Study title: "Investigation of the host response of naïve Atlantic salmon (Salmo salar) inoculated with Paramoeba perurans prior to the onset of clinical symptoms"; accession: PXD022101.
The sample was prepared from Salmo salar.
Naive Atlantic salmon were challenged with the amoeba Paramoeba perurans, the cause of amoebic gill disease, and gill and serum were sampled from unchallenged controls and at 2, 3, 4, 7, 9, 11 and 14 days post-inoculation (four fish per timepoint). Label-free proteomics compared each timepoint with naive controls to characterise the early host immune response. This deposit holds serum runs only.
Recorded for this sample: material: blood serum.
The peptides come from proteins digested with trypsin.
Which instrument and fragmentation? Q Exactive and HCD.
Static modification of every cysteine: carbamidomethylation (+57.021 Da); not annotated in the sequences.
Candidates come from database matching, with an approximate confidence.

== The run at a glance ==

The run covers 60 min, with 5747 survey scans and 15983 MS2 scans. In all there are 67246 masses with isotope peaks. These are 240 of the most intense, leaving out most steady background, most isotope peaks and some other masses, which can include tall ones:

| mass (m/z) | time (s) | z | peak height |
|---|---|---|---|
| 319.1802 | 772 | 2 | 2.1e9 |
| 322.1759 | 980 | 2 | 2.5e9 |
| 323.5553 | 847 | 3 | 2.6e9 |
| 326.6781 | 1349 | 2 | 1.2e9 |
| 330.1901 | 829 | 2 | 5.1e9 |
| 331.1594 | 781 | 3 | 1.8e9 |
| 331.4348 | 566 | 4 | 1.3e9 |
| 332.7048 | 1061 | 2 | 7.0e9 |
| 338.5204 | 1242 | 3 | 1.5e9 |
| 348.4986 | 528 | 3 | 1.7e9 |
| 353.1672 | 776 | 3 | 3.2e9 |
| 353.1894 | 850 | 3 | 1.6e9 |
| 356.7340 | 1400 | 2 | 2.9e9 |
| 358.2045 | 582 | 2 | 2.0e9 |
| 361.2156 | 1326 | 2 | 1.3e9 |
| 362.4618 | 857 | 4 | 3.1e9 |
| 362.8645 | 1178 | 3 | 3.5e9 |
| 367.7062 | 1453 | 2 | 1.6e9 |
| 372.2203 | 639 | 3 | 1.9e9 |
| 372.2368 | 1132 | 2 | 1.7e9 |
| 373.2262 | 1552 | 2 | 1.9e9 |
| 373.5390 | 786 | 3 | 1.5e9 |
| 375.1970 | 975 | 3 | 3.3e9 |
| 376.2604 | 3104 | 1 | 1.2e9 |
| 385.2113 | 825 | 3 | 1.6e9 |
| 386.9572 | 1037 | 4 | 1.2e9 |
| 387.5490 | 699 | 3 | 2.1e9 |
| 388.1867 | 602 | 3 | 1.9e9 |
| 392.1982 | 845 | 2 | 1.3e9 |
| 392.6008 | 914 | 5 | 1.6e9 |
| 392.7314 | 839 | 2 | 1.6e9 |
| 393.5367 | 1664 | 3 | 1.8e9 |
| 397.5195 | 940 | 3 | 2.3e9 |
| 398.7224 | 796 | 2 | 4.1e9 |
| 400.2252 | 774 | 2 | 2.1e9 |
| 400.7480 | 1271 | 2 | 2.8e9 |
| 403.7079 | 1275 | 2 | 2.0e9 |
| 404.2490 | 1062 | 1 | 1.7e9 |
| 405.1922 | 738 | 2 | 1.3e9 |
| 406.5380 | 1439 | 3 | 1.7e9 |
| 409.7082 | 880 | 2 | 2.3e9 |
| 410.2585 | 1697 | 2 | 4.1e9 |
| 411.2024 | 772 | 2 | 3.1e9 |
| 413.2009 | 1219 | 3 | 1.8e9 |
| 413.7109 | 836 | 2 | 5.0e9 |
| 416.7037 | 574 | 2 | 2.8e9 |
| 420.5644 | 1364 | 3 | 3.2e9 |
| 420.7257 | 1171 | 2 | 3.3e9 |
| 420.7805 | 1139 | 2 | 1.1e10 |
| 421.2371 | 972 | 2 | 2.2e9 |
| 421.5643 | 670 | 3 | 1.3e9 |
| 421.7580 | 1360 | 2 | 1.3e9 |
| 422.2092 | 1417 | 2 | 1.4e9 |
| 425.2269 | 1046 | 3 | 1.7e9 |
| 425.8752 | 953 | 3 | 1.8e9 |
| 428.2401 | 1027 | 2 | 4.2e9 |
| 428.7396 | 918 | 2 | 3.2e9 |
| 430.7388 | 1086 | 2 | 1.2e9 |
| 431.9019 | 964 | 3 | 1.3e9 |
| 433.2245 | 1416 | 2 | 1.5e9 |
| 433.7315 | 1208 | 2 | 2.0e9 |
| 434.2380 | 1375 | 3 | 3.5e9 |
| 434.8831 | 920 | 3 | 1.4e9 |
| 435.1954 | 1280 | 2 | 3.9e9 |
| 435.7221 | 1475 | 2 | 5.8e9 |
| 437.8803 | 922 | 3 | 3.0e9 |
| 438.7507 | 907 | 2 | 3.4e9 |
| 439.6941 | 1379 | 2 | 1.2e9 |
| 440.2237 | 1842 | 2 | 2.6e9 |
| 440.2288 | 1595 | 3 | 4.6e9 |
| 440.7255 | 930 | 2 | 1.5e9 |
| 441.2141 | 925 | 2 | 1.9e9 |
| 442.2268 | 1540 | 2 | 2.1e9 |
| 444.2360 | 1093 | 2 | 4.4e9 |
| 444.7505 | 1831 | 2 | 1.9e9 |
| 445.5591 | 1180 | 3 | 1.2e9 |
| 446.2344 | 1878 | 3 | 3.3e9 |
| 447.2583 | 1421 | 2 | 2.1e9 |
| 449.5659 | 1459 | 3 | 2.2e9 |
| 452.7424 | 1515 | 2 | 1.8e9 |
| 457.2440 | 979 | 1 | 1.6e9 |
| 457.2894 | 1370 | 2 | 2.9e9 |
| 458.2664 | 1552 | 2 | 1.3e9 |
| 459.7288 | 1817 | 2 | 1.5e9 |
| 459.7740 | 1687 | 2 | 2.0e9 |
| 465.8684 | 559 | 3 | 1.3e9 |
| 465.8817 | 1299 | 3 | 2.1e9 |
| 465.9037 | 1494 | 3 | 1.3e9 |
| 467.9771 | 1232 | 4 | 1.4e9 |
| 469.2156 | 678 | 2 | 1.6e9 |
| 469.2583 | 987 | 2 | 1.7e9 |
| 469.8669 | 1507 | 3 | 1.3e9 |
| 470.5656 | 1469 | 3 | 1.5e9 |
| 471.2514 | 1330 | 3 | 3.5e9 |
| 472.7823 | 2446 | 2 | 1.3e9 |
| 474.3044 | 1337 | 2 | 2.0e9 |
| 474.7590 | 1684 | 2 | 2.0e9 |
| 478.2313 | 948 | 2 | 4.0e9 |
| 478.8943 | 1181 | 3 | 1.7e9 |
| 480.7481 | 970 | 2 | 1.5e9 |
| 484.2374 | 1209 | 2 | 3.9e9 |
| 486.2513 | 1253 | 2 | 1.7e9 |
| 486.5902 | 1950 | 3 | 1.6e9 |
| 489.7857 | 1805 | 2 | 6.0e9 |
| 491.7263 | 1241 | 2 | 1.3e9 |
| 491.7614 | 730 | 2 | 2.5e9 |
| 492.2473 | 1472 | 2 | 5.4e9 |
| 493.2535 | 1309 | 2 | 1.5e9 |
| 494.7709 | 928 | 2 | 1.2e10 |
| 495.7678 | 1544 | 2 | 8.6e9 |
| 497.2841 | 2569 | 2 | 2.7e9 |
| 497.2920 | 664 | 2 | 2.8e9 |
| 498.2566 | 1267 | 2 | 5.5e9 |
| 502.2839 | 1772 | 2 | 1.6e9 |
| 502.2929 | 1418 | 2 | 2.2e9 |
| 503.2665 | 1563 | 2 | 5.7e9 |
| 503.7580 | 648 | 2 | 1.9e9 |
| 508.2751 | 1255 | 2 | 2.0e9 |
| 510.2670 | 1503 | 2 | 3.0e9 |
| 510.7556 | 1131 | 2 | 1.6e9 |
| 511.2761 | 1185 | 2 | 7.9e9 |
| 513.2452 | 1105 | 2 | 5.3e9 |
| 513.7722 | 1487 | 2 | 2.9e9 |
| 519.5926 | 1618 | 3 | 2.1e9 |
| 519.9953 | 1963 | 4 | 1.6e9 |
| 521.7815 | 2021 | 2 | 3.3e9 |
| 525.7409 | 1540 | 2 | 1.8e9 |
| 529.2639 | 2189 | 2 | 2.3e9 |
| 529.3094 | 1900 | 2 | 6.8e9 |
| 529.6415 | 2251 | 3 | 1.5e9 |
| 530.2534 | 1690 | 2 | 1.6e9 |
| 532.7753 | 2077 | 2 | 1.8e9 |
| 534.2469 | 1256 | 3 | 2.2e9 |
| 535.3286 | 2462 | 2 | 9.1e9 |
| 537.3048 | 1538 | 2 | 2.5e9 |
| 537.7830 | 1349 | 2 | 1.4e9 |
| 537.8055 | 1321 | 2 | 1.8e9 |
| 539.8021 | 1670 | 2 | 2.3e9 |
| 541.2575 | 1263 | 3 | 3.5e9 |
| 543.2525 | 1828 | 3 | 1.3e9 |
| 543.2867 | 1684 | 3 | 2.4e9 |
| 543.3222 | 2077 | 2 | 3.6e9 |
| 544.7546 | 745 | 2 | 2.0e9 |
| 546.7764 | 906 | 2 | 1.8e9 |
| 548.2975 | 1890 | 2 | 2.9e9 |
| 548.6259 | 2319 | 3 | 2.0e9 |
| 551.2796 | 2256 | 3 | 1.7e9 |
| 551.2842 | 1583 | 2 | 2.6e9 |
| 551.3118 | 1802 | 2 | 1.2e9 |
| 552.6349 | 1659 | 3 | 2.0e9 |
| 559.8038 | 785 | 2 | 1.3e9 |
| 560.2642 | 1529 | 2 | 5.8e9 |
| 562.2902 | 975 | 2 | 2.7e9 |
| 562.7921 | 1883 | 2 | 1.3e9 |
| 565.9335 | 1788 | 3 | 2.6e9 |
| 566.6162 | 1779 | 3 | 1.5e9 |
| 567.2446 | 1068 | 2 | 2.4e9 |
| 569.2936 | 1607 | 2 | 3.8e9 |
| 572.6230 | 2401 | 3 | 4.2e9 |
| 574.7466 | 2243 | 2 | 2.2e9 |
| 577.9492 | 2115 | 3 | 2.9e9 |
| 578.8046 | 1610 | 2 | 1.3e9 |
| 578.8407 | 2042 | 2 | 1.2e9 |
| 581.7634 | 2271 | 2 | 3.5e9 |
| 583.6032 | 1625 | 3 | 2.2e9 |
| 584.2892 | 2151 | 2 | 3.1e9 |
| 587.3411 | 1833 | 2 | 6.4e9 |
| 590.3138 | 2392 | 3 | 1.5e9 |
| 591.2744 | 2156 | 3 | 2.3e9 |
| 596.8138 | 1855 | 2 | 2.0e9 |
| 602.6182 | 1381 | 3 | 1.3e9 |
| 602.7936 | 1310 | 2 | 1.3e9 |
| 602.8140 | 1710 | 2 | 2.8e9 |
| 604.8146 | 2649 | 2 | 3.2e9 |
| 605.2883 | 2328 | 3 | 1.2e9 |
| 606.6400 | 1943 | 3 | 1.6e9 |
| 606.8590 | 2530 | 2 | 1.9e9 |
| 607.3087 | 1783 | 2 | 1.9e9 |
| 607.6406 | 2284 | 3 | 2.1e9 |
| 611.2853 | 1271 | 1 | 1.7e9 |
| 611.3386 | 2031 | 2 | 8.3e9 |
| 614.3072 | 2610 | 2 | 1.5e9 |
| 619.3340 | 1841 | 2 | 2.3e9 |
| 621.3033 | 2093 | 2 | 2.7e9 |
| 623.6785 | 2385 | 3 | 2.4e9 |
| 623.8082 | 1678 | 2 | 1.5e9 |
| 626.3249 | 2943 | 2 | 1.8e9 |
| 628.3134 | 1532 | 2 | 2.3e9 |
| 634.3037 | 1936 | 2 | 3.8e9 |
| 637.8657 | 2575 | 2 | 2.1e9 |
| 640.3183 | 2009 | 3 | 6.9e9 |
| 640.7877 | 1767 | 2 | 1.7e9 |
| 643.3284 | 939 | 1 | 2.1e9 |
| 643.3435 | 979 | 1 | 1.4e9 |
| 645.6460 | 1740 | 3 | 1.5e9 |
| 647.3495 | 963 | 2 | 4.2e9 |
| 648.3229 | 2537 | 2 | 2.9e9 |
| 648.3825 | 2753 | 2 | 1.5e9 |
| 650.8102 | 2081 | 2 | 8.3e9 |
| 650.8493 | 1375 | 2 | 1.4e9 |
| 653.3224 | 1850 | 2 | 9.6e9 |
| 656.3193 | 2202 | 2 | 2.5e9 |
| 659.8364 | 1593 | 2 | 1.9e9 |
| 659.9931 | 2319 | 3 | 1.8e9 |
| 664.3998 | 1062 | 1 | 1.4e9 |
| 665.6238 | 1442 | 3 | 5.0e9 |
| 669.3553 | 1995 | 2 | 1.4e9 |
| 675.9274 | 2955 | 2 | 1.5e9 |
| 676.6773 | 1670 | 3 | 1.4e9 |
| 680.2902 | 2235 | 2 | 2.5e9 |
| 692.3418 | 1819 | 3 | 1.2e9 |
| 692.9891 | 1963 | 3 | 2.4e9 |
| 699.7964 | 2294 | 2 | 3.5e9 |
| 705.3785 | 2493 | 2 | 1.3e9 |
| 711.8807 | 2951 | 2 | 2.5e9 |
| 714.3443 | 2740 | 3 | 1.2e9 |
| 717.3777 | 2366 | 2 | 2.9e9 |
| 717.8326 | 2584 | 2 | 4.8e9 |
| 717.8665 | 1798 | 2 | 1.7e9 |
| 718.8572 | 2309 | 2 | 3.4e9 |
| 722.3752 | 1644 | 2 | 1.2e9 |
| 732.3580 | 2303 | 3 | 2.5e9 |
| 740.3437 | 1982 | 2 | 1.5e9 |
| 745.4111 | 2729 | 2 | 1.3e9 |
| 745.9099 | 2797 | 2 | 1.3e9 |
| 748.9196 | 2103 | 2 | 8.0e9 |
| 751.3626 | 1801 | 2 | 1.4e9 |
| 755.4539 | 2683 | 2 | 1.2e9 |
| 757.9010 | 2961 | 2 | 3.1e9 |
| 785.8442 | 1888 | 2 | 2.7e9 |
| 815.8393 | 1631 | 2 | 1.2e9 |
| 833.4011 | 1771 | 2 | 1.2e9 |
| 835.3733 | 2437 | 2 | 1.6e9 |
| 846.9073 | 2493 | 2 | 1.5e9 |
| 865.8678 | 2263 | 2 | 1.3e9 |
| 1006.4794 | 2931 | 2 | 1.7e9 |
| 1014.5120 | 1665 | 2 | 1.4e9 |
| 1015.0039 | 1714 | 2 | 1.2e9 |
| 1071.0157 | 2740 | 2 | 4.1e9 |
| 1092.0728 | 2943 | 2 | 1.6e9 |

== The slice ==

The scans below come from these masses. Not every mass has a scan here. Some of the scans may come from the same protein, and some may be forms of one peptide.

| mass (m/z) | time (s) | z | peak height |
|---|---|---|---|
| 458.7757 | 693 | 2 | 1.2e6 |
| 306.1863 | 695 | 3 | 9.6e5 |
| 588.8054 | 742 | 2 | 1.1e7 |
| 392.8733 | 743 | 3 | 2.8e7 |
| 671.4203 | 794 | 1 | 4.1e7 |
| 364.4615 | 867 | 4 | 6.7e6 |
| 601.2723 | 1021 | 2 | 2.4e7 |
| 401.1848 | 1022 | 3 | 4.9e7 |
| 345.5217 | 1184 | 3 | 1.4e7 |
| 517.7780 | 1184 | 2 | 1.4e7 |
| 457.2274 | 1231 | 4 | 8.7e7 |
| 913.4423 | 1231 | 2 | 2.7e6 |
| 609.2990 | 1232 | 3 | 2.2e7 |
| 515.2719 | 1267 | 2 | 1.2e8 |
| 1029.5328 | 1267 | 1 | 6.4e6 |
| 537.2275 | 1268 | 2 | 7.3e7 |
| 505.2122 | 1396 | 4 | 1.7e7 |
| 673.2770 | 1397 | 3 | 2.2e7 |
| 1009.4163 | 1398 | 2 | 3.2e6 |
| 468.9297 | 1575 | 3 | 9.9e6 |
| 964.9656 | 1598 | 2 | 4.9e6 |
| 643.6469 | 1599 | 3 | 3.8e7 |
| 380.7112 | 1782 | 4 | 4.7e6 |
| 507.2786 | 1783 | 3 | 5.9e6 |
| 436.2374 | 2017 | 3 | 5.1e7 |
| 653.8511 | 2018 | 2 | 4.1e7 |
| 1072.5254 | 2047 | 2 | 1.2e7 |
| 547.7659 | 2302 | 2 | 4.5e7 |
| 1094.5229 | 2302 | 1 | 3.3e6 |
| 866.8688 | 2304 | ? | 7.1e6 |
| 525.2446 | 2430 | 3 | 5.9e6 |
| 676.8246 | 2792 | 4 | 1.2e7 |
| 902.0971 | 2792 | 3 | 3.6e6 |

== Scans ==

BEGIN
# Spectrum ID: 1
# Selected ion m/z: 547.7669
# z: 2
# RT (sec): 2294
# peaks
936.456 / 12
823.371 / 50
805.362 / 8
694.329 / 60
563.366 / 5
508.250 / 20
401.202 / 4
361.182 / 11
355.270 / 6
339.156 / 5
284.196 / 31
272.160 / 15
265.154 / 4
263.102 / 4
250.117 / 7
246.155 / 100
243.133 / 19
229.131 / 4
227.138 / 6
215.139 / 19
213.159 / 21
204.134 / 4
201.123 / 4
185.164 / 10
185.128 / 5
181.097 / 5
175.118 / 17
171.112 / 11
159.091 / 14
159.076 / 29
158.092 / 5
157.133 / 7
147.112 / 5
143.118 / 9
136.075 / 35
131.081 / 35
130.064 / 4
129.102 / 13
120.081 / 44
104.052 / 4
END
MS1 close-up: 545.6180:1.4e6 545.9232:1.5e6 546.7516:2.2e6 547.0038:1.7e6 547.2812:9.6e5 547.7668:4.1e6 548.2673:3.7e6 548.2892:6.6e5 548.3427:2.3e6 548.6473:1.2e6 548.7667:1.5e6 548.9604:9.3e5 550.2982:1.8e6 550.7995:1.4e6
Putative peptide: SAIEWFDAR - 99%
Fragment matches: 120.081 is imm(F) | 131.081 is a2 | 157.133 is internal-AI-CO | 158.092 is y1-NH3 | 159.076 is b2 | 159.091 is imm(W) | 175.118 is y1 | 185.128 is internal-AI | 215.139 is internal-IE-CO | 229.131 is y2-NH3 | 243.133 is internal-IE | 246.155 is y2 | 263.102 is internal-FD | 272.160 is b3 | 339.156 is y5-NH3^2 | 361.182 is y3 | 401.202 is b4 | 508.250 is y4 | 694.329 is y5 | 805.362 is y6-H2O | 823.371 is y6 | 936.456 is y7

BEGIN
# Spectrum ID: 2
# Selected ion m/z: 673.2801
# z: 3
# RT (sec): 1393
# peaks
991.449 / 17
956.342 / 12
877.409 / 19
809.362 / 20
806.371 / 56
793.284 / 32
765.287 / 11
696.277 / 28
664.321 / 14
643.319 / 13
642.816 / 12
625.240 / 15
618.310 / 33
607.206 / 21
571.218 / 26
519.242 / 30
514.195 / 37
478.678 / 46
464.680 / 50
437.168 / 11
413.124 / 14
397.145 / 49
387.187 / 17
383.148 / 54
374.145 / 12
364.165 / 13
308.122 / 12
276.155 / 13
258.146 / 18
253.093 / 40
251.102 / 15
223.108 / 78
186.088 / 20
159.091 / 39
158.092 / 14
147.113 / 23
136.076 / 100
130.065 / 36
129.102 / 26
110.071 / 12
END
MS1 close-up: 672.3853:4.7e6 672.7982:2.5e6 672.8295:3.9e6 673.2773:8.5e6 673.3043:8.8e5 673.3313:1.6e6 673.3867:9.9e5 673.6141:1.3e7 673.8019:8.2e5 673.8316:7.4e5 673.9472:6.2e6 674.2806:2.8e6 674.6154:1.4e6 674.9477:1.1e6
Putative peptide: DHCHGWYANAGMVNEEK - 99%
Fragment matches: 110.071 is imm(H) | 129.102 is y1-H2O | 136.076 is imm(Y) | 147.113 is y1 | 158.092 is internal-AN-CO | 159.091 is imm(W) | 186.088 is internal-AN | 253.093 is b2 | 258.146 is y2-H2O | 276.155 is y2 | 387.187 is y3-H2O | 397.145 is b6^2 | 413.124 is b3 | 478.678 is b7^2 | 514.195 is b8^2 | 519.242 is y4 | 571.218 is b9^2 | 607.206 is b5 | 618.310 is y5 | 765.287 is a6 | 793.284 is b6 | 806.371 is y7 | 877.409 is y8 | 956.342 is b7 | 991.449 is y9

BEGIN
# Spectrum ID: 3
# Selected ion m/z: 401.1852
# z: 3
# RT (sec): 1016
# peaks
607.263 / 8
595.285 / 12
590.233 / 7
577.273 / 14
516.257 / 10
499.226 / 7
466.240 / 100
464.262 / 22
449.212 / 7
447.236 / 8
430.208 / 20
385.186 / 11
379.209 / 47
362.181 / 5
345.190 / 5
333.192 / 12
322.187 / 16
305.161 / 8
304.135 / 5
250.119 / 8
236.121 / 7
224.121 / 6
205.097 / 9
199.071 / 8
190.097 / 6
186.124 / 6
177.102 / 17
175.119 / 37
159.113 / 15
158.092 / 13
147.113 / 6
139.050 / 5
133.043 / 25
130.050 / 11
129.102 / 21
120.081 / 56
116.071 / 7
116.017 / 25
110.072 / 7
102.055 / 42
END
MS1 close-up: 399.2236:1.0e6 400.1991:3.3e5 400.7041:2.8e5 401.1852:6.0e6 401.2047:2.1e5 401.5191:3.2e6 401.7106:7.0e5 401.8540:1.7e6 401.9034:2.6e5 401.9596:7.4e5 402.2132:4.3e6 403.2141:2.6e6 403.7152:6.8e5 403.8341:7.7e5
Putative peptide: KGFNCESGFR - 99%
Fragment matches: 102.055 is imm(E) | 120.081 is imm(F) | 133.043 is imm(C(cam)) | 158.092 is y1-NH3 | 175.119 is y1 | 177.102 is internal-GF-CO | 186.124 is b2 | 205.097 is internal-GF | 224.121 is b4^2 | 304.135 is b5^2 | 305.161 is y2-NH3 | 322.187 is y2 | 333.192 is b3 | 362.181 is y3-NH3 | 379.209 is y3 | 430.208 is b4-NH3 | 447.236 is b4 | 449.212 is y4-NH3 | 466.240 is y4 | 577.273 is y5-H2O | 590.233 is b5-NH3 | 595.285 is y5 | 607.263 is b5

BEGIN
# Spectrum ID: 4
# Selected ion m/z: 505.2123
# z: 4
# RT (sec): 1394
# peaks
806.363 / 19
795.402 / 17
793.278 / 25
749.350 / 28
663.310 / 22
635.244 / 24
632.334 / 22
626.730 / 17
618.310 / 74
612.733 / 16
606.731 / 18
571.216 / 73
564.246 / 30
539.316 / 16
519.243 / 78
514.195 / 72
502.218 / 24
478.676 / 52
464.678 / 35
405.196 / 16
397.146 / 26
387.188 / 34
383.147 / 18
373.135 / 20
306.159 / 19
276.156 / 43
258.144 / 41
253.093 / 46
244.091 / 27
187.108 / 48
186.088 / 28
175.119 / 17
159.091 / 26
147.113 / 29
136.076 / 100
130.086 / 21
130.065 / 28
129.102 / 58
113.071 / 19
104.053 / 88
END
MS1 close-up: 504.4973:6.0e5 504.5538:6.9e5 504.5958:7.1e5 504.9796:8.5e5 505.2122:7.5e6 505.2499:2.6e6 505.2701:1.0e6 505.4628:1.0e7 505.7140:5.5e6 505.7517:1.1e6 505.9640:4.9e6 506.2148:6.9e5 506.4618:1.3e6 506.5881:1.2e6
Same neutral mass as scan 2, at another charge and at about the same time. Recurring here: scan 2's b7^2, b8^2, b9^2, y1, y2, y4, y5 and y7.
Putative peptide: DHCHGWYANAGMVNEEK - 99%
Fragment matches: 104.053 is imm(M) | 129.102 is y1-H2O | 130.086 is y1-NH3 | 136.076 is imm(Y) | 147.113 is y1 | 159.091 is imm(W) | 186.088 is internal-AN | 244.091 is internal-NE | 253.093 is b2 | 258.144 is y2-H2O | 276.156 is y2 | 373.135 is internal-NEE | 387.188 is y3-H2O | 397.146 is b6^2 | 405.196 is y3 | 478.676 is b7^2 | 502.218 is y4-NH3 | 514.195 is b8^2 | 519.243 is y4 | 571.216 is b9^2 | 606.731 is b10^2 | 618.310 is y5 | 626.730 is b11-NH3^2 | 635.244 is b11^2 | 749.350 is y6 | 793.278 is b6 | 806.363 is y7

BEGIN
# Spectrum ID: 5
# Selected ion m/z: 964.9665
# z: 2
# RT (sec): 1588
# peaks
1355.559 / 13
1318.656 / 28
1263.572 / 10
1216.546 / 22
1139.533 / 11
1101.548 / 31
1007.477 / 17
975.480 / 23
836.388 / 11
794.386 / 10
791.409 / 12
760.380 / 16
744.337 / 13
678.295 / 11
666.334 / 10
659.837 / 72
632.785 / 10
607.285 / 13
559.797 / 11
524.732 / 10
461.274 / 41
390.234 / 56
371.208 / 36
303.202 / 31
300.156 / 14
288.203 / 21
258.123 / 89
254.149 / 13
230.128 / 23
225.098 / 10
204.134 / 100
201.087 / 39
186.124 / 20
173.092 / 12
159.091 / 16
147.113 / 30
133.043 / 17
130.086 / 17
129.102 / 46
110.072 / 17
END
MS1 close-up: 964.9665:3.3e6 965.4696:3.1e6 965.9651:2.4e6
Putative peptide: AWLASHQQTDGCIASVGK - 99%
Fragment matches: 110.072 is imm(H) | 129.102 is y1-H2O | 130.086 is y1-NH3 | 133.043 is imm(C(cam)) | 147.113 is y1 | 159.091 is imm(W) | 186.124 is y2-H2O | 204.134 is y2 | 225.098 is internal-SH | 230.128 is a2 | 258.123 is b2 | 303.202 is y3 | 371.208 is b3 | 390.234 is y4 | 461.274 is y5 | 666.334 is b6 | 678.295 is b12^2 | 744.337 is y14^2 | 791.409 is y8 | 794.386 is b7 | 1007.477 is y10 | 1355.559 is b12

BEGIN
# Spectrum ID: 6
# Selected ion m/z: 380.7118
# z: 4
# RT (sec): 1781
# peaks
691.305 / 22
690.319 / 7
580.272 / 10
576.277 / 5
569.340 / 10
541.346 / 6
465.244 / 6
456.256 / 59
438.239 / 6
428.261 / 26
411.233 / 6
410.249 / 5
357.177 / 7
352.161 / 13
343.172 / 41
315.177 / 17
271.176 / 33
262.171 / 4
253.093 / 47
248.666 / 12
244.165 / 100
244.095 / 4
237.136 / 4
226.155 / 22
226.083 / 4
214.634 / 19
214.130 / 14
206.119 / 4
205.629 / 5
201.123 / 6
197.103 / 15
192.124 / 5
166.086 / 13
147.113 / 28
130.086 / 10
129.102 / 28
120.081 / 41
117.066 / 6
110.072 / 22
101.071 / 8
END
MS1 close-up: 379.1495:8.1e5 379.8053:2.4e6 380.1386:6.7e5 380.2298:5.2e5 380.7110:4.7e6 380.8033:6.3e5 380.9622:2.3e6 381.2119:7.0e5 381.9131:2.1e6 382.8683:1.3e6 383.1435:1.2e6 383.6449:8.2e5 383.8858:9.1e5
Putative peptide: GRELLQDLVHDPK - 99%
Fragment matches: 101.071 is imm(Q) | 110.072 is imm(H) | 129.102 is y1-H2O | 130.086 is y1-NH3 | 147.113 is y1 | 166.086 is y4^3 | 197.103 is b2-NH3 | 214.130 is b2 | 226.155 is y2-H2O | 237.136 is internal-VH | 244.095 is internal-QD | 244.165 is y2 | 253.093 is internal-HD | 315.177 is a3 | 343.172 is b3 | 352.161 is internal-VHD | 357.177 is internal-LQD | 428.261 is a4 | 456.256 is b4 | 465.244 is internal-DLVH | 541.346 is a5 | 569.340 is b5

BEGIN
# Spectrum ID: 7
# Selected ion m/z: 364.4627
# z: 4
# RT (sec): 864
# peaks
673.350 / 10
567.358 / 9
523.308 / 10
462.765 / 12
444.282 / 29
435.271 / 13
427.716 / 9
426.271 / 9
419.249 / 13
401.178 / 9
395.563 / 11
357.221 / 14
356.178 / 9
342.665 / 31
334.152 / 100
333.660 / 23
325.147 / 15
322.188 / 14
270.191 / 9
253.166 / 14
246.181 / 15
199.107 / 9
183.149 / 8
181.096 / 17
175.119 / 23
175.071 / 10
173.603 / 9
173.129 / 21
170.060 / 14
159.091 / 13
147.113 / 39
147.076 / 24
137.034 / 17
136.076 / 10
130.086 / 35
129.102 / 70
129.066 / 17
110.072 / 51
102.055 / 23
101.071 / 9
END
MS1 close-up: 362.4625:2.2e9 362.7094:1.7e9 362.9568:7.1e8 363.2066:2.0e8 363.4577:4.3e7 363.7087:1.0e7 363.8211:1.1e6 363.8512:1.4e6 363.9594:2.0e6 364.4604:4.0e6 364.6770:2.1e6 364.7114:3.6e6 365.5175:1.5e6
Putative peptide: SSLRPLKNDPTVK - 90%
Fragment matches: 129.102 is y1-H2O | 130.086 is y1-NH3 | 147.076 is a2 | 147.113 is y1 | 175.071 is b2 | 246.181 is y2 | 357.221 is internal-SLR | 426.271 is y4-H2O | 444.282 is y4 | 673.350 is y6

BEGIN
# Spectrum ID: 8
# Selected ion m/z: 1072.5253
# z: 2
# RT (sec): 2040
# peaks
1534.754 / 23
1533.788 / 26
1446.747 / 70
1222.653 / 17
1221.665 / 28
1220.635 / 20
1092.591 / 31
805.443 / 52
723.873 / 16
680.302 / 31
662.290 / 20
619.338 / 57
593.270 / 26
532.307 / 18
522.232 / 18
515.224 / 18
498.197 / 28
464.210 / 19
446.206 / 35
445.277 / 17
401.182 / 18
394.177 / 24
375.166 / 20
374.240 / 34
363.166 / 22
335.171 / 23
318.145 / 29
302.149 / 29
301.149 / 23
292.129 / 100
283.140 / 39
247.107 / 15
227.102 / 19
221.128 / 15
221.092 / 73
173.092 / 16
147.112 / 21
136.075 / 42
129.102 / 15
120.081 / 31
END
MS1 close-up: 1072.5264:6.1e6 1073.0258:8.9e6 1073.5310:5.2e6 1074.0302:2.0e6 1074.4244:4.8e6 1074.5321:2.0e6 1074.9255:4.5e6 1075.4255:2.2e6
Putative peptide: YGAATFSPEGASTVSVSSAGGLK - 99%
Fragment matches: 120.081 is imm(F) | 129.102 is y1-H2O | 136.075 is imm(Y) | 147.112 is y1 | 173.092 is internal-AT | 221.092 is b2 | 227.102 is internal-PE | 292.129 is b3 | 301.149 is internal-GAAT | 335.171 is a4 | 363.166 is b4 | 374.240 is y4 | 445.277 is y5 | 446.206 is b5-H2O | 464.210 is b5 | 532.307 is y6 | 593.270 is b6-H2O | 619.338 is y7 | 680.302 is b7-H2O | 723.873 is y16^2 | 805.443 is y9 | 1092.591 is y12 | 1220.635 is y14 | 1446.747 is y16 | 1533.788 is y17

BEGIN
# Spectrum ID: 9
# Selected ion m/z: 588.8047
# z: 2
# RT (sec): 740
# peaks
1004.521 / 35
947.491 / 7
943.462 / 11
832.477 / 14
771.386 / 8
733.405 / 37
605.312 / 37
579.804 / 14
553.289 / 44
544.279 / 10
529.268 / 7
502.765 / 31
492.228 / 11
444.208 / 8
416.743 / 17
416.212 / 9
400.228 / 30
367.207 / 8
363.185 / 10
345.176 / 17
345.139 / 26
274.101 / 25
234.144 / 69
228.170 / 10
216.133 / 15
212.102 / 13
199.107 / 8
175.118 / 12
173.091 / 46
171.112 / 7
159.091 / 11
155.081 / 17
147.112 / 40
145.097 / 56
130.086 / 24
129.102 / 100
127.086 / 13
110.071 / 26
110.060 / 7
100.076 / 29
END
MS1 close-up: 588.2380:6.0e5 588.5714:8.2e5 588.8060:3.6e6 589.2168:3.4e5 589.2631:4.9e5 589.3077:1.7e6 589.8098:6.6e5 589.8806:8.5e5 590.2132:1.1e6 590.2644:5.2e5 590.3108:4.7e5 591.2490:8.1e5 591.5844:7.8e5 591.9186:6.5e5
Putative peptide: ATGDVKLEESK - 90%
Fragment matches: 129.102 is y1-H2O | 130.086 is y1-NH3 | 145.097 is a2 | 147.112 is y1 | 155.081 is b2-H2O | 173.091 is b2 | 212.102 is b3-H2O | 216.133 is y2-H2O | 228.170 is internal-VK | 234.144 is y2 | 274.101 is internal-TGD | 345.139 is b4 | 345.176 is y3-H2O | 363.185 is y3 | 367.207 is y6^2 | 416.212 is a5 | 416.743 is y7^2 | 444.208 is b5 | 492.228 is y4 | 502.765 is y9^2 | 544.279 is y10-H2O^2 | 553.289 is y10^2 | 579.804 is precursor-H2O^2 | 605.312 is y5 | 733.405 is y6 | 832.477 is y7 | 943.462 is b9 | 1004.521 is y9

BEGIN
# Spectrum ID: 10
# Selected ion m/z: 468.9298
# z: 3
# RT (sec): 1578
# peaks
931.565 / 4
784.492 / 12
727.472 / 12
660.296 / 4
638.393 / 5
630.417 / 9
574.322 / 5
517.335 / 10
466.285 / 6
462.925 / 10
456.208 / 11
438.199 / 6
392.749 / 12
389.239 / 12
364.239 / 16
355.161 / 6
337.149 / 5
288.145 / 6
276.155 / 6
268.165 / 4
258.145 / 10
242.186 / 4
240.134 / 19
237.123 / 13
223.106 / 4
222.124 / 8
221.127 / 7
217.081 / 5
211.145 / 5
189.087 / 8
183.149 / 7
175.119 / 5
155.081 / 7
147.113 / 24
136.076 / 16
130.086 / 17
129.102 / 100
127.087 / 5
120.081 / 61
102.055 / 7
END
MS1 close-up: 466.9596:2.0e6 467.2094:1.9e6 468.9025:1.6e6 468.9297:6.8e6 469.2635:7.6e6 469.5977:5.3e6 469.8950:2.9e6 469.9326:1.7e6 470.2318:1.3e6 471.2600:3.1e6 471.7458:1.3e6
Putative peptide: EKDTFGPLKLEK - 99%
Fragment matches: 102.055 is a1 | 120.081 is imm(F) | 127.087 is internal-GP-CO | 129.102 is y1-H2O | 130.086 is y1-NH3 | 147.113 is y1 | 155.081 is internal-GP | 183.149 is internal-PL-CO | 189.087 is internal-DT-CO | 211.145 is internal-PL | 217.081 is internal-DT | 240.134 is b2-H2O | 242.186 is internal-LK | 258.145 is b2 | 268.165 is internal-GPL | 276.155 is y2 | 355.161 is b3-H2O | 364.239 is y6^2 | 389.239 is y3 | 392.749 is y7^2 | 456.208 is b4-H2O | 462.925 is precursor-H2O^3 | 466.285 is y8^2 | 517.335 is y4 | 574.322 is y10^2 | 630.417 is y5 | 660.296 is b6-H2O | 727.472 is y6 | 784.492 is y7 | 931.565 is y8

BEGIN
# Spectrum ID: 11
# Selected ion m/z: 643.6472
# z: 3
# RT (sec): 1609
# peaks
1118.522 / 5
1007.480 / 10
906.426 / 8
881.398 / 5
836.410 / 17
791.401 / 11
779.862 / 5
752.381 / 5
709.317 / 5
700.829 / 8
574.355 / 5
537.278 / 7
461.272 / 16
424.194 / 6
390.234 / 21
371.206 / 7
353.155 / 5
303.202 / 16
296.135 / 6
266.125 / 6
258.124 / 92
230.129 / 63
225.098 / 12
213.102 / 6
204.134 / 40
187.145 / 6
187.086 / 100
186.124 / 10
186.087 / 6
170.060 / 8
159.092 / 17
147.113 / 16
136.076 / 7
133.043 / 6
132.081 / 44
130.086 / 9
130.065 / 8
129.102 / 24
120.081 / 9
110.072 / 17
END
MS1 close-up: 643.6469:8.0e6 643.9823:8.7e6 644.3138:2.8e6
The same neutral mass as scan 5, at another charge and at about the same time. Shared peaks include that scan's b3, y1, y2, y3, y4, y5, y8 and y10.
Putative peptide: AWLASHQQTDGCIASVGK - 99%
Fragment matches: 110.072 is imm(H) | 129.102 is y1-H2O | 130.086 is y1-NH3 | 133.043 is imm(C(cam)) | 147.113 is y1 | 159.092 is imm(W) | 186.124 is y2-H2O | 204.134 is y2 | 225.098 is internal-SH | 230.129 is a2 | 258.124 is b2 | 266.125 is internal-HQ | 296.135 is internal-ASH | 303.202 is y3 | 353.155 is internal-SHQ | 371.206 is b3 | 390.234 is y4 | 424.194 is internal-ASHQ | 461.272 is y5 | 574.355 is y6 | 700.829 is y13^2 | 779.862 is y15^2 | 791.401 is y8 | 836.410 is y16^2 | 906.426 is y9 | 1007.480 is y10 | 1118.522 is y11-NH3

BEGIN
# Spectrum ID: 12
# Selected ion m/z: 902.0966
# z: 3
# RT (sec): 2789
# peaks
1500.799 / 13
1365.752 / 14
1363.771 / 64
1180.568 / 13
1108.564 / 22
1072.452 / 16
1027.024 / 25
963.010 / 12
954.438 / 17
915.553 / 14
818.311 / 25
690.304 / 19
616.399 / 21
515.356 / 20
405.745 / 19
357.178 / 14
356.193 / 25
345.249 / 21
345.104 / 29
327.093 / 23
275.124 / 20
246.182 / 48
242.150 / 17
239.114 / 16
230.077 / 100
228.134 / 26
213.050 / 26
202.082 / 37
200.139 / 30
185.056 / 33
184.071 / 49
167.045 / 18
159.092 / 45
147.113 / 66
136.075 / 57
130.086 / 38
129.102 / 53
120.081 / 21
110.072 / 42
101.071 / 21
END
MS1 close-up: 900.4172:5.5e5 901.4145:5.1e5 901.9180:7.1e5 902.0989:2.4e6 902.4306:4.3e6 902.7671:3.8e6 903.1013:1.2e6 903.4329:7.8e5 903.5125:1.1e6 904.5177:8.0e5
Putative peptide: NDDGSYGAWTHHPTSYWLTGLVVK - 99%
Fragment matches: 110.072 is imm(H) | 129.102 is y1-H2O | 130.086 is y1-NH3 | 136.075 is imm(Y) | 147.113 is y1 | 159.092 is imm(W) | 202.082 is a2 | 213.050 is b2-NH3 | 230.077 is b2 | 239.114 is internal-TH | 246.182 is y2 | 275.124 is internal-HH | 327.093 is b3-H2O | 345.104 is b3 | 345.249 is y3 | 515.356 is y5 | 616.399 is y6 | 915.553 is y8 | 963.010 is y16^2 | 1027.024 is y18^2 | 1108.564 is y19^2 | 1363.771 is y12 | 1500.799 is y13

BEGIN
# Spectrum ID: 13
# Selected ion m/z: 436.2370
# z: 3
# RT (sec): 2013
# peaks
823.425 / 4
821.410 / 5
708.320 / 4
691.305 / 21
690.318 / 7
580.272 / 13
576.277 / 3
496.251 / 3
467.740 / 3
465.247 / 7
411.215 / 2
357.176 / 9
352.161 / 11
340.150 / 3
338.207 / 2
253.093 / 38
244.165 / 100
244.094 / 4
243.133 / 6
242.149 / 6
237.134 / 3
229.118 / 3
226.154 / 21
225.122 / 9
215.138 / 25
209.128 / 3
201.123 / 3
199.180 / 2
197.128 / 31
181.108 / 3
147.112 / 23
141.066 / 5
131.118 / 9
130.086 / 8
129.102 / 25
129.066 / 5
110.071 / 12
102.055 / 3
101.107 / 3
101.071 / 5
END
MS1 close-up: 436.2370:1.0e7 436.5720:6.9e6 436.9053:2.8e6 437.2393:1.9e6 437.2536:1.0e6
Compared with scan 6, this peptide measures about 213.13 Da lighter. Recurring here: scan 6's y1 and y2. Moved by the same mass: that scan's b4 to 243.133 (b2 here).
Putative peptide: ELLQDLVHDPK - 99%
Fragment matches: 101.071 is imm(Q) | 101.107 is imm(K) | 102.055 is a1 | 110.071 is imm(H) | 129.102 is y1-H2O | 130.086 is y1-NH3 | 147.112 is y1 | 201.123 is internal-DL-CO | 215.138 is a2 | 225.122 is b2-H2O | 226.154 is y2-H2O | 229.118 is internal-DL | 237.134 is internal-VH | 242.149 is internal-LQ | 243.133 is b2 | 244.094 is internal-QD | 244.165 is y2 | 253.093 is internal-HD | 338.207 is b3-H2O | 352.161 is internal-VHD | 357.176 is internal-LQD | 465.247 is internal-DLVH | 496.251 is y4 | 823.425 is y7

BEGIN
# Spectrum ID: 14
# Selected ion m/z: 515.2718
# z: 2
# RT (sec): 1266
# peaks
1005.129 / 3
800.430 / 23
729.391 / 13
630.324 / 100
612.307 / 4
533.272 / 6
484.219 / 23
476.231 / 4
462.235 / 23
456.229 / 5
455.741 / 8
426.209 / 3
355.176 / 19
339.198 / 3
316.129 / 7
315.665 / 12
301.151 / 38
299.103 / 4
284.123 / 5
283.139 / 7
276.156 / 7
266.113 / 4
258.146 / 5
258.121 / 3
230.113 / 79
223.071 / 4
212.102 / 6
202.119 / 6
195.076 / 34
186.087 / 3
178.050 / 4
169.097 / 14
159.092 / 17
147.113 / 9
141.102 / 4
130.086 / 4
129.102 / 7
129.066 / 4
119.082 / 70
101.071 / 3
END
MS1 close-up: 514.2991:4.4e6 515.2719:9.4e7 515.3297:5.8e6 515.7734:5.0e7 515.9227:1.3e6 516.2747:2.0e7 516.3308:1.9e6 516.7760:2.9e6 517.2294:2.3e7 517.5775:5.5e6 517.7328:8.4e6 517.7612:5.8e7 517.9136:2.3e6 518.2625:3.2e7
Putative peptide: TQAVPAWEK - 99%
Fragment matches: 101.071 is imm(Q) | 129.102 is y1-H2O | 130.086 is y1-NH3 | 141.102 is internal-PA-CO | 147.113 is y1 | 159.092 is imm(W) | 169.097 is internal-PA | 202.119 is a2 | 212.102 is b2-H2O | 230.113 is b2 | 258.121 is internal-AW | 258.146 is y2-H2O | 276.156 is y2 | 283.139 is b3-H2O | 284.123 is b3-NH3 | 301.151 is b3 | 315.665 is y5^2 | 316.129 is internal-WE | 355.176 is internal-PAW | 455.741 is y8-H2O^2 | 462.235 is y3 | 484.219 is internal-PAWE | 533.272 is y4 | 630.324 is y5 | 729.391 is y6 | 800.430 is y7

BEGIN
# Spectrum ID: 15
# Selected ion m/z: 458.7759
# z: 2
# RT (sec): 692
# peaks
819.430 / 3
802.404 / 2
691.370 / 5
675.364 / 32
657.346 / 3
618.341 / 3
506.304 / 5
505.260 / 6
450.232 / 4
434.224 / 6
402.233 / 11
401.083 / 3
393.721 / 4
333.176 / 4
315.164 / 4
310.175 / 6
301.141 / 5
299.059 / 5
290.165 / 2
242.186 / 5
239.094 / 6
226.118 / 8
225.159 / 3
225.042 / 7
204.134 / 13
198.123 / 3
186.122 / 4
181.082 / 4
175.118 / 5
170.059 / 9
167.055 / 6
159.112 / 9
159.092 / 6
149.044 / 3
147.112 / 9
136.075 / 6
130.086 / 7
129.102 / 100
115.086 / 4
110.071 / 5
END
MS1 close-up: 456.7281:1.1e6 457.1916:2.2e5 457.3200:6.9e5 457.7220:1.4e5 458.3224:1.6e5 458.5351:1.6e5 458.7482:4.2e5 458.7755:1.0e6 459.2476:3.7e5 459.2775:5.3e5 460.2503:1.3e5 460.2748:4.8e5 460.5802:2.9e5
Putative peptide: LKGLATEGK - 99%
Fragment matches: 129.102 is y1-H2O | 130.086 is y1-NH3 | 147.112 is y1 | 186.122 is y2-H2O | 204.134 is y2 | 225.159 is b2-NH3 | 242.186 is b2 | 315.164 is y3-H2O | 333.176 is y3 | 393.721 is y8-NH3^2 | 402.233 is y8^2 | 434.224 is y4 | 505.260 is y5 | 618.341 is y6 | 675.364 is y7

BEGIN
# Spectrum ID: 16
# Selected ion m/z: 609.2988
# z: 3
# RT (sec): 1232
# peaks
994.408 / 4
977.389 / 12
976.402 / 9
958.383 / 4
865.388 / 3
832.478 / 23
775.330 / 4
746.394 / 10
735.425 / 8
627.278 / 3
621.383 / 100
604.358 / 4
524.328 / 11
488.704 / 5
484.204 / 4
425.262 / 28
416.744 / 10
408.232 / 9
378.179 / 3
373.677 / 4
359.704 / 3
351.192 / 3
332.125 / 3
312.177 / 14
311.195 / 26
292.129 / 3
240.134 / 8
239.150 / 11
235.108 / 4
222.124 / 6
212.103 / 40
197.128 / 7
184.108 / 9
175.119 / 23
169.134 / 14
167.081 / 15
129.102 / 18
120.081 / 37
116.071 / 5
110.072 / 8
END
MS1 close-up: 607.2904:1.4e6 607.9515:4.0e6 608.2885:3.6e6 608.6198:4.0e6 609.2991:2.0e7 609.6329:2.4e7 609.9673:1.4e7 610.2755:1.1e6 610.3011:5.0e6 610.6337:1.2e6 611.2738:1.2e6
Putative peptide: QKEDGSFSDPNPVIHR - 90%
Fragment matches: 110.072 is imm(H) | 120.081 is b2-H2O^2 | 169.134 is internal-PV-CO | 175.119 is y1 | 184.108 is internal-PN-CO | 197.128 is internal-PV | 212.103 is internal-PN | 235.108 is internal-SF | 239.150 is b2-H2O | 240.134 is b2-NH3 | 292.129 is internal-GSF | 311.195 is y5^2 | 312.177 is y2 | 359.704 is y6-NH3^2 | 408.232 is y3-NH3 | 416.744 is y7^2 | 425.262 is y3 | 484.204 is b4-NH3 | 488.704 is b9-H2O^2 | 524.328 is y4 | 604.358 is y5-NH3 | 621.383 is y5 | 627.278 is b6-H2O | 735.425 is y6 | 775.330 is b7-NH3 | 832.478 is y7 | 976.402 is b9-H2O | 977.389 is b9-NH3 | 994.408 is b9

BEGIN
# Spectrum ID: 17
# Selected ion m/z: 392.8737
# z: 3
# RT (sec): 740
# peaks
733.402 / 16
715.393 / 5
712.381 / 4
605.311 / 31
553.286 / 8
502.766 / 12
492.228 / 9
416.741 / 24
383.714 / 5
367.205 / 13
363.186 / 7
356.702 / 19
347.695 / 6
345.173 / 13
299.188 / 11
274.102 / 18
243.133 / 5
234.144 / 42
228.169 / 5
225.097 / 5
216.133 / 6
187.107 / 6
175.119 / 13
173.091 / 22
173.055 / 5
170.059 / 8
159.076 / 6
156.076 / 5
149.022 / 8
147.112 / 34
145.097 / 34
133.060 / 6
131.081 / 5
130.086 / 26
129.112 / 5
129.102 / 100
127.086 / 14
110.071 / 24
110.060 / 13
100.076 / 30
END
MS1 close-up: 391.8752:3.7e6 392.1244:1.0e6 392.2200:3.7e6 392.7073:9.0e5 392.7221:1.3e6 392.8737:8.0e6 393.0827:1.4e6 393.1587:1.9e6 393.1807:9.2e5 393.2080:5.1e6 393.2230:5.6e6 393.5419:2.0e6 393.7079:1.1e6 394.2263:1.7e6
The same neutral mass as scan 9, in a different charge state and at about the same time. The peaks in common include that scan's y3, y4, y5, y6, y6^2, y7^2, y9^2 and y10^2.
Putative peptide: ATGDVKLEESK - 99%
Fragment matches: 129.102 is y1-H2O | 130.086 is y1-NH3 | 131.081 is internal-TG-CO | 145.097 is a2 | 147.112 is y1 | 159.076 is internal-TG | 173.055 is internal-GD | 173.091 is b2 | 216.133 is y2-H2O | 228.169 is internal-VK | 234.144 is y2 | 243.133 is internal-LE | 274.102 is internal-TGD | 345.173 is y3-H2O | 363.186 is y3 | 367.205 is y6^2 | 416.741 is y7^2 | 492.228 is y4 | 502.766 is y9^2 | 553.286 is y10^2 | 605.311 is y5 | 715.393 is y6-H2O | 733.402 is y6

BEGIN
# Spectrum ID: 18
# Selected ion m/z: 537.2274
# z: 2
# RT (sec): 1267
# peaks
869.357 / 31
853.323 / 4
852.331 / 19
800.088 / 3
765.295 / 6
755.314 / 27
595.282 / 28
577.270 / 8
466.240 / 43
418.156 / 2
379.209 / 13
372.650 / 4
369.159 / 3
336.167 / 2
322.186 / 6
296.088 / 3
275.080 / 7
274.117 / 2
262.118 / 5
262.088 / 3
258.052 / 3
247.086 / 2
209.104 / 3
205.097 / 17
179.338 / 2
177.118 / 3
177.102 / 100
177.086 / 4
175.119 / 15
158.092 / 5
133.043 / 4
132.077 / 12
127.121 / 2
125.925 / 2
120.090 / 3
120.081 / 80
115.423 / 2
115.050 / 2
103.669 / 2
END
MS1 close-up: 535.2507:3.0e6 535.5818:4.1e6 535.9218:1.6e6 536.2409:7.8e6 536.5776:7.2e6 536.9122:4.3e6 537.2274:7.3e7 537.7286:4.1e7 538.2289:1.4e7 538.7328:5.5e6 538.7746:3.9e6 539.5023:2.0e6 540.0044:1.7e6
Relative to scan 3, this peptide measures about 128.09 Da lighter. Shared peaks include that scan's y1, y2, y3, y4 and y5. Moved by the same mass: that scan's b3 to 205.097 (b2 here).
Putative peptide: GFNCESGFR - 99%
Fragment matches: 120.081 is imm(F) | 133.043 is imm(C(cam)) | 158.092 is y1-NH3 | 175.119 is y1 | 177.102 is a2 | 205.097 is b2 | 247.086 is internal-NC-CO | 262.118 is internal-FN | 275.080 is internal-NC | 322.186 is y2 | 369.159 is y6-H2O^2 | 379.209 is y3 | 466.240 is y4 | 577.270 is y5-H2O | 595.282 is y5 | 755.314 is y6 | 852.331 is y7-NH3 | 869.357 is y7

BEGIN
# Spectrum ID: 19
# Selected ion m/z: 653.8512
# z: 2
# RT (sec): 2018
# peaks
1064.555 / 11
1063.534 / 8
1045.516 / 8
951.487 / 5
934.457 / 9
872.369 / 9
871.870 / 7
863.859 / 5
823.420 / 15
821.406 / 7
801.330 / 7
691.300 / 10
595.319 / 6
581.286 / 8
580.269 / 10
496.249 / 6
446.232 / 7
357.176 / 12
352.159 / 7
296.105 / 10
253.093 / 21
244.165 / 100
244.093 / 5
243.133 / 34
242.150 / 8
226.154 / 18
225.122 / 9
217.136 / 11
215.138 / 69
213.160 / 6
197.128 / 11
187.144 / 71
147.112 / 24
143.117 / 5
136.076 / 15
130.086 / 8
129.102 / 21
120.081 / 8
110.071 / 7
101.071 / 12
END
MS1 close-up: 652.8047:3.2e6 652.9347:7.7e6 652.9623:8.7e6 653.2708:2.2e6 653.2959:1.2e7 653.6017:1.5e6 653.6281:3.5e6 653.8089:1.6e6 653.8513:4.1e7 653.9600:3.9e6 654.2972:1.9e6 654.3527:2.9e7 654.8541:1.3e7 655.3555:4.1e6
Same neutral mass as scan 13, at another charge and at about the same time. Shared peaks include that scan's b2, y1, y2 and y4.
Putative peptide: ELLQDLVHDPK - 99%
Fragment matches: 101.071 is imm(Q) | 110.071 is imm(H) | 129.102 is y1-H2O | 130.086 is y1-NH3 | 147.112 is y1 | 213.160 is internal-LV | 215.138 is a2 | 225.122 is b2-H2O | 226.154 is y2-H2O | 242.150 is internal-LQ | 243.133 is b2 | 244.093 is internal-QD | 244.165 is y2 | 253.093 is internal-HD | 352.159 is internal-VHD | 357.176 is internal-LQD | 496.249 is y4 | 581.286 is b5-H2O | 595.319 is y5 | 934.457 is y8-NH3 | 951.487 is y8 | 1063.534 is b9

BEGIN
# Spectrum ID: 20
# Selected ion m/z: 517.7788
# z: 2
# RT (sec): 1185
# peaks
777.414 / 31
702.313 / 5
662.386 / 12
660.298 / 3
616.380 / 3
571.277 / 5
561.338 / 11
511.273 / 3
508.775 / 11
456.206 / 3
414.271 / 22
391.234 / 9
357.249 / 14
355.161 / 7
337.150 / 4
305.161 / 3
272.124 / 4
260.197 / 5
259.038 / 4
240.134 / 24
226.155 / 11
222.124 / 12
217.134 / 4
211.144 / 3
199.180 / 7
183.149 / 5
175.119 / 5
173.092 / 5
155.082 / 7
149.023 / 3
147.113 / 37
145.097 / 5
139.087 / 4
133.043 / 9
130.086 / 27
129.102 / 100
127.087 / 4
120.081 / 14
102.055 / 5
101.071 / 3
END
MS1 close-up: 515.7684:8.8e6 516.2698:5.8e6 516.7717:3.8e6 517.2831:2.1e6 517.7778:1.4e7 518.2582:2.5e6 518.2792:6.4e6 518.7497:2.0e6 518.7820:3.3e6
Compared with scan 10, this peptide measures about 370.22 Da lighter. Shared peaks include scan 10's y1. Moved by the same mass: that scan's y5 to 260.197 (y2 here), y6 to 357.249 (y3 here), y7 to 414.271 (y4 here), y8 to 561.338 (y5 here).
Putative peptide: EKDTFGPLK - 99%
Fragment matches: 102.055 is a1 | 120.081 is imm(F) | 127.087 is internal-GP-CO | 129.102 is y1-H2O | 130.086 is y1-NH3 | 147.113 is y1 | 155.082 is internal-GP | 183.149 is internal-PL-CO | 211.144 is internal-PL | 240.134 is b2-H2O | 260.197 is y2 | 355.161 is b3-H2O | 357.249 is y3 | 414.271 is y4 | 456.206 is b4-H2O | 508.775 is precursor-H2O^2 | 561.338 is y5 | 660.298 is b6-H2O | 662.386 is y6 | 777.414 is y7

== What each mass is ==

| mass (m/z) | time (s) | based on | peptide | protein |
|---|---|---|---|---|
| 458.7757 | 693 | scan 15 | LKGLATEGK | Complement C4 (A0ABM3EVL7) |
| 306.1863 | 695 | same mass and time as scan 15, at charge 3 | LKGLATEGK | Complement C4 (A0ABM3EVL7) |
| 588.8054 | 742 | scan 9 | ATGDVKLEESK | Complement C4 (A0ABM3EVL7) |
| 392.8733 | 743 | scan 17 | ATGDVKLEESK | Complement C4 (A0ABM3EVL7) |
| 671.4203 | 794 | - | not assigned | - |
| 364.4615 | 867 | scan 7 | SSLRPLKNDPTVK | Alpha-2-macroglobulin isoform X1 (A0ABM3FAX4) |
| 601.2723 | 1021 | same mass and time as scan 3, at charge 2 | KGFNCESGFR | Complement C4 (A0ABM3EVL7) |
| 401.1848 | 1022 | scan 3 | KGFNCESGFR | Complement C4 (A0ABM3EVL7) |
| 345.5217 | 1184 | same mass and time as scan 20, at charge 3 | EKDTFGPLK | Complement C4 (A0ABM3EVL7) |
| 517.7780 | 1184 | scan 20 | EKDTFGPLK | Complement C4 (A0ABM3EVL7) |
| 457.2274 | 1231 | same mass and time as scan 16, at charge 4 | QKEDGSFSDPNPVIHR | Complement C4 (A0ABM3EVL7) |
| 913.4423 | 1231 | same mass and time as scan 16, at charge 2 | QKEDGSFSDPNPVIHR | Complement C4 (A0ABM3EVL7) |
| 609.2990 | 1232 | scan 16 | QKEDGSFSDPNPVIHR | Complement C4 (A0ABM3EVL7) |
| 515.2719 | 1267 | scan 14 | TQAVPAWEK | Complement C4 (A0ABM3EVL7) |
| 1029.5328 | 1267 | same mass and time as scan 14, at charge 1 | TQAVPAWEK | Complement C4 (A0ABM3EVL7) |
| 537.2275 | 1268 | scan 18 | GFNCESGFR | Complement C4 (A0ABM3EVL7) |
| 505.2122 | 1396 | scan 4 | DHCHGWYANAGMVNEEK | Complement C4 (A0ABM3EVL7) |
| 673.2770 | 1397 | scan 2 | DHCHGWYANAGMVNEEK | Complement C4 (A0ABM3EVL7) |
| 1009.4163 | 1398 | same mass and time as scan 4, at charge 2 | DHCHGWYANAGMVNEEK | Complement C4 (A0ABM3EVL7) |
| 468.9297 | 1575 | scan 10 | EKDTFGPLKLEK | Complement C4 (A0ABM3EVL7) |
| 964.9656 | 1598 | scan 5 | AWLASHQQTDGCIASVGK | Alpha-2-macroglobulin isoform X1 (A0ABM3FAX4) |
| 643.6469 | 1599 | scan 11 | AWLASHQQTDGCIASVGK | Alpha-2-macroglobulin isoform X1 (A0ABM3FAX4) |
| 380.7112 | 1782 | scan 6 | GRELLQDLVHDPK | Protein LEG1 homolog (A0A1S3M9N9) |
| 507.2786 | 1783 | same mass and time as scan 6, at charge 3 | GRELLQDLVHDPK | Protein LEG1 homolog (A0A1S3M9N9) |
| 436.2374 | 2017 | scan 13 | ELLQDLVHDPK | Protein LEG1 homolog (A0A1S3M9N9) |
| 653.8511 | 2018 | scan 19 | ELLQDLVHDPK | Protein LEG1 homolog (A0A1S3M9N9) |
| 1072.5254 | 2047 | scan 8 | YGAATFSPEGASTVSVSSAGGLK | Alpha-2-macroglobulin isoform X1 (A0ABM3FAX4) |
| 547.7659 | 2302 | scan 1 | SAIEWFDAR | Complement C4 (A0ABM3EVL7) |
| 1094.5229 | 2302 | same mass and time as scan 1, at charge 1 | SAIEWFDAR | Complement C4 (A0ABM3EVL7) |
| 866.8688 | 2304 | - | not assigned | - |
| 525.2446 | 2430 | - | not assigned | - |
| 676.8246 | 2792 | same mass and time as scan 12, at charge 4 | NDDGSYGAWTHHPTSYWLTGLVVK | Complement C4 (A0ABM3EVL7) |
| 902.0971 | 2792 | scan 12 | NDDGSYGAWTHHPTSYWLTGLVVK | Complement C4 (A0ABM3EVL7) |

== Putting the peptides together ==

- Scans 1, 2, 3, 4, 9, 10, 12, 14, 15, 16, 17, 18 and 20: 11 peptides of Complement C4 (LOC106573398, A0ABM3EVL7). These scans cover residues 646-655, 1050-1073, 1112-1127, 1205-1239, 1423-1431, 1579-1590 and 1633-1643 of its 1724 residues.
- Scans 5, 7, 8 and 11: 3 peptides of Alpha-2-macroglobulin isoform X1 (LOC106612540, A0ABM3FAX4). These scans cover residues 1105-1122, 1287-1309 and 1413-1425 of its 1496 residues.
- Scans 6, 13 and 19: 2 peptides of Protein LEG1 homolog (LOC106571352, A0A1S3M9N9). These scans cover residues 329-341 of its 358 residues.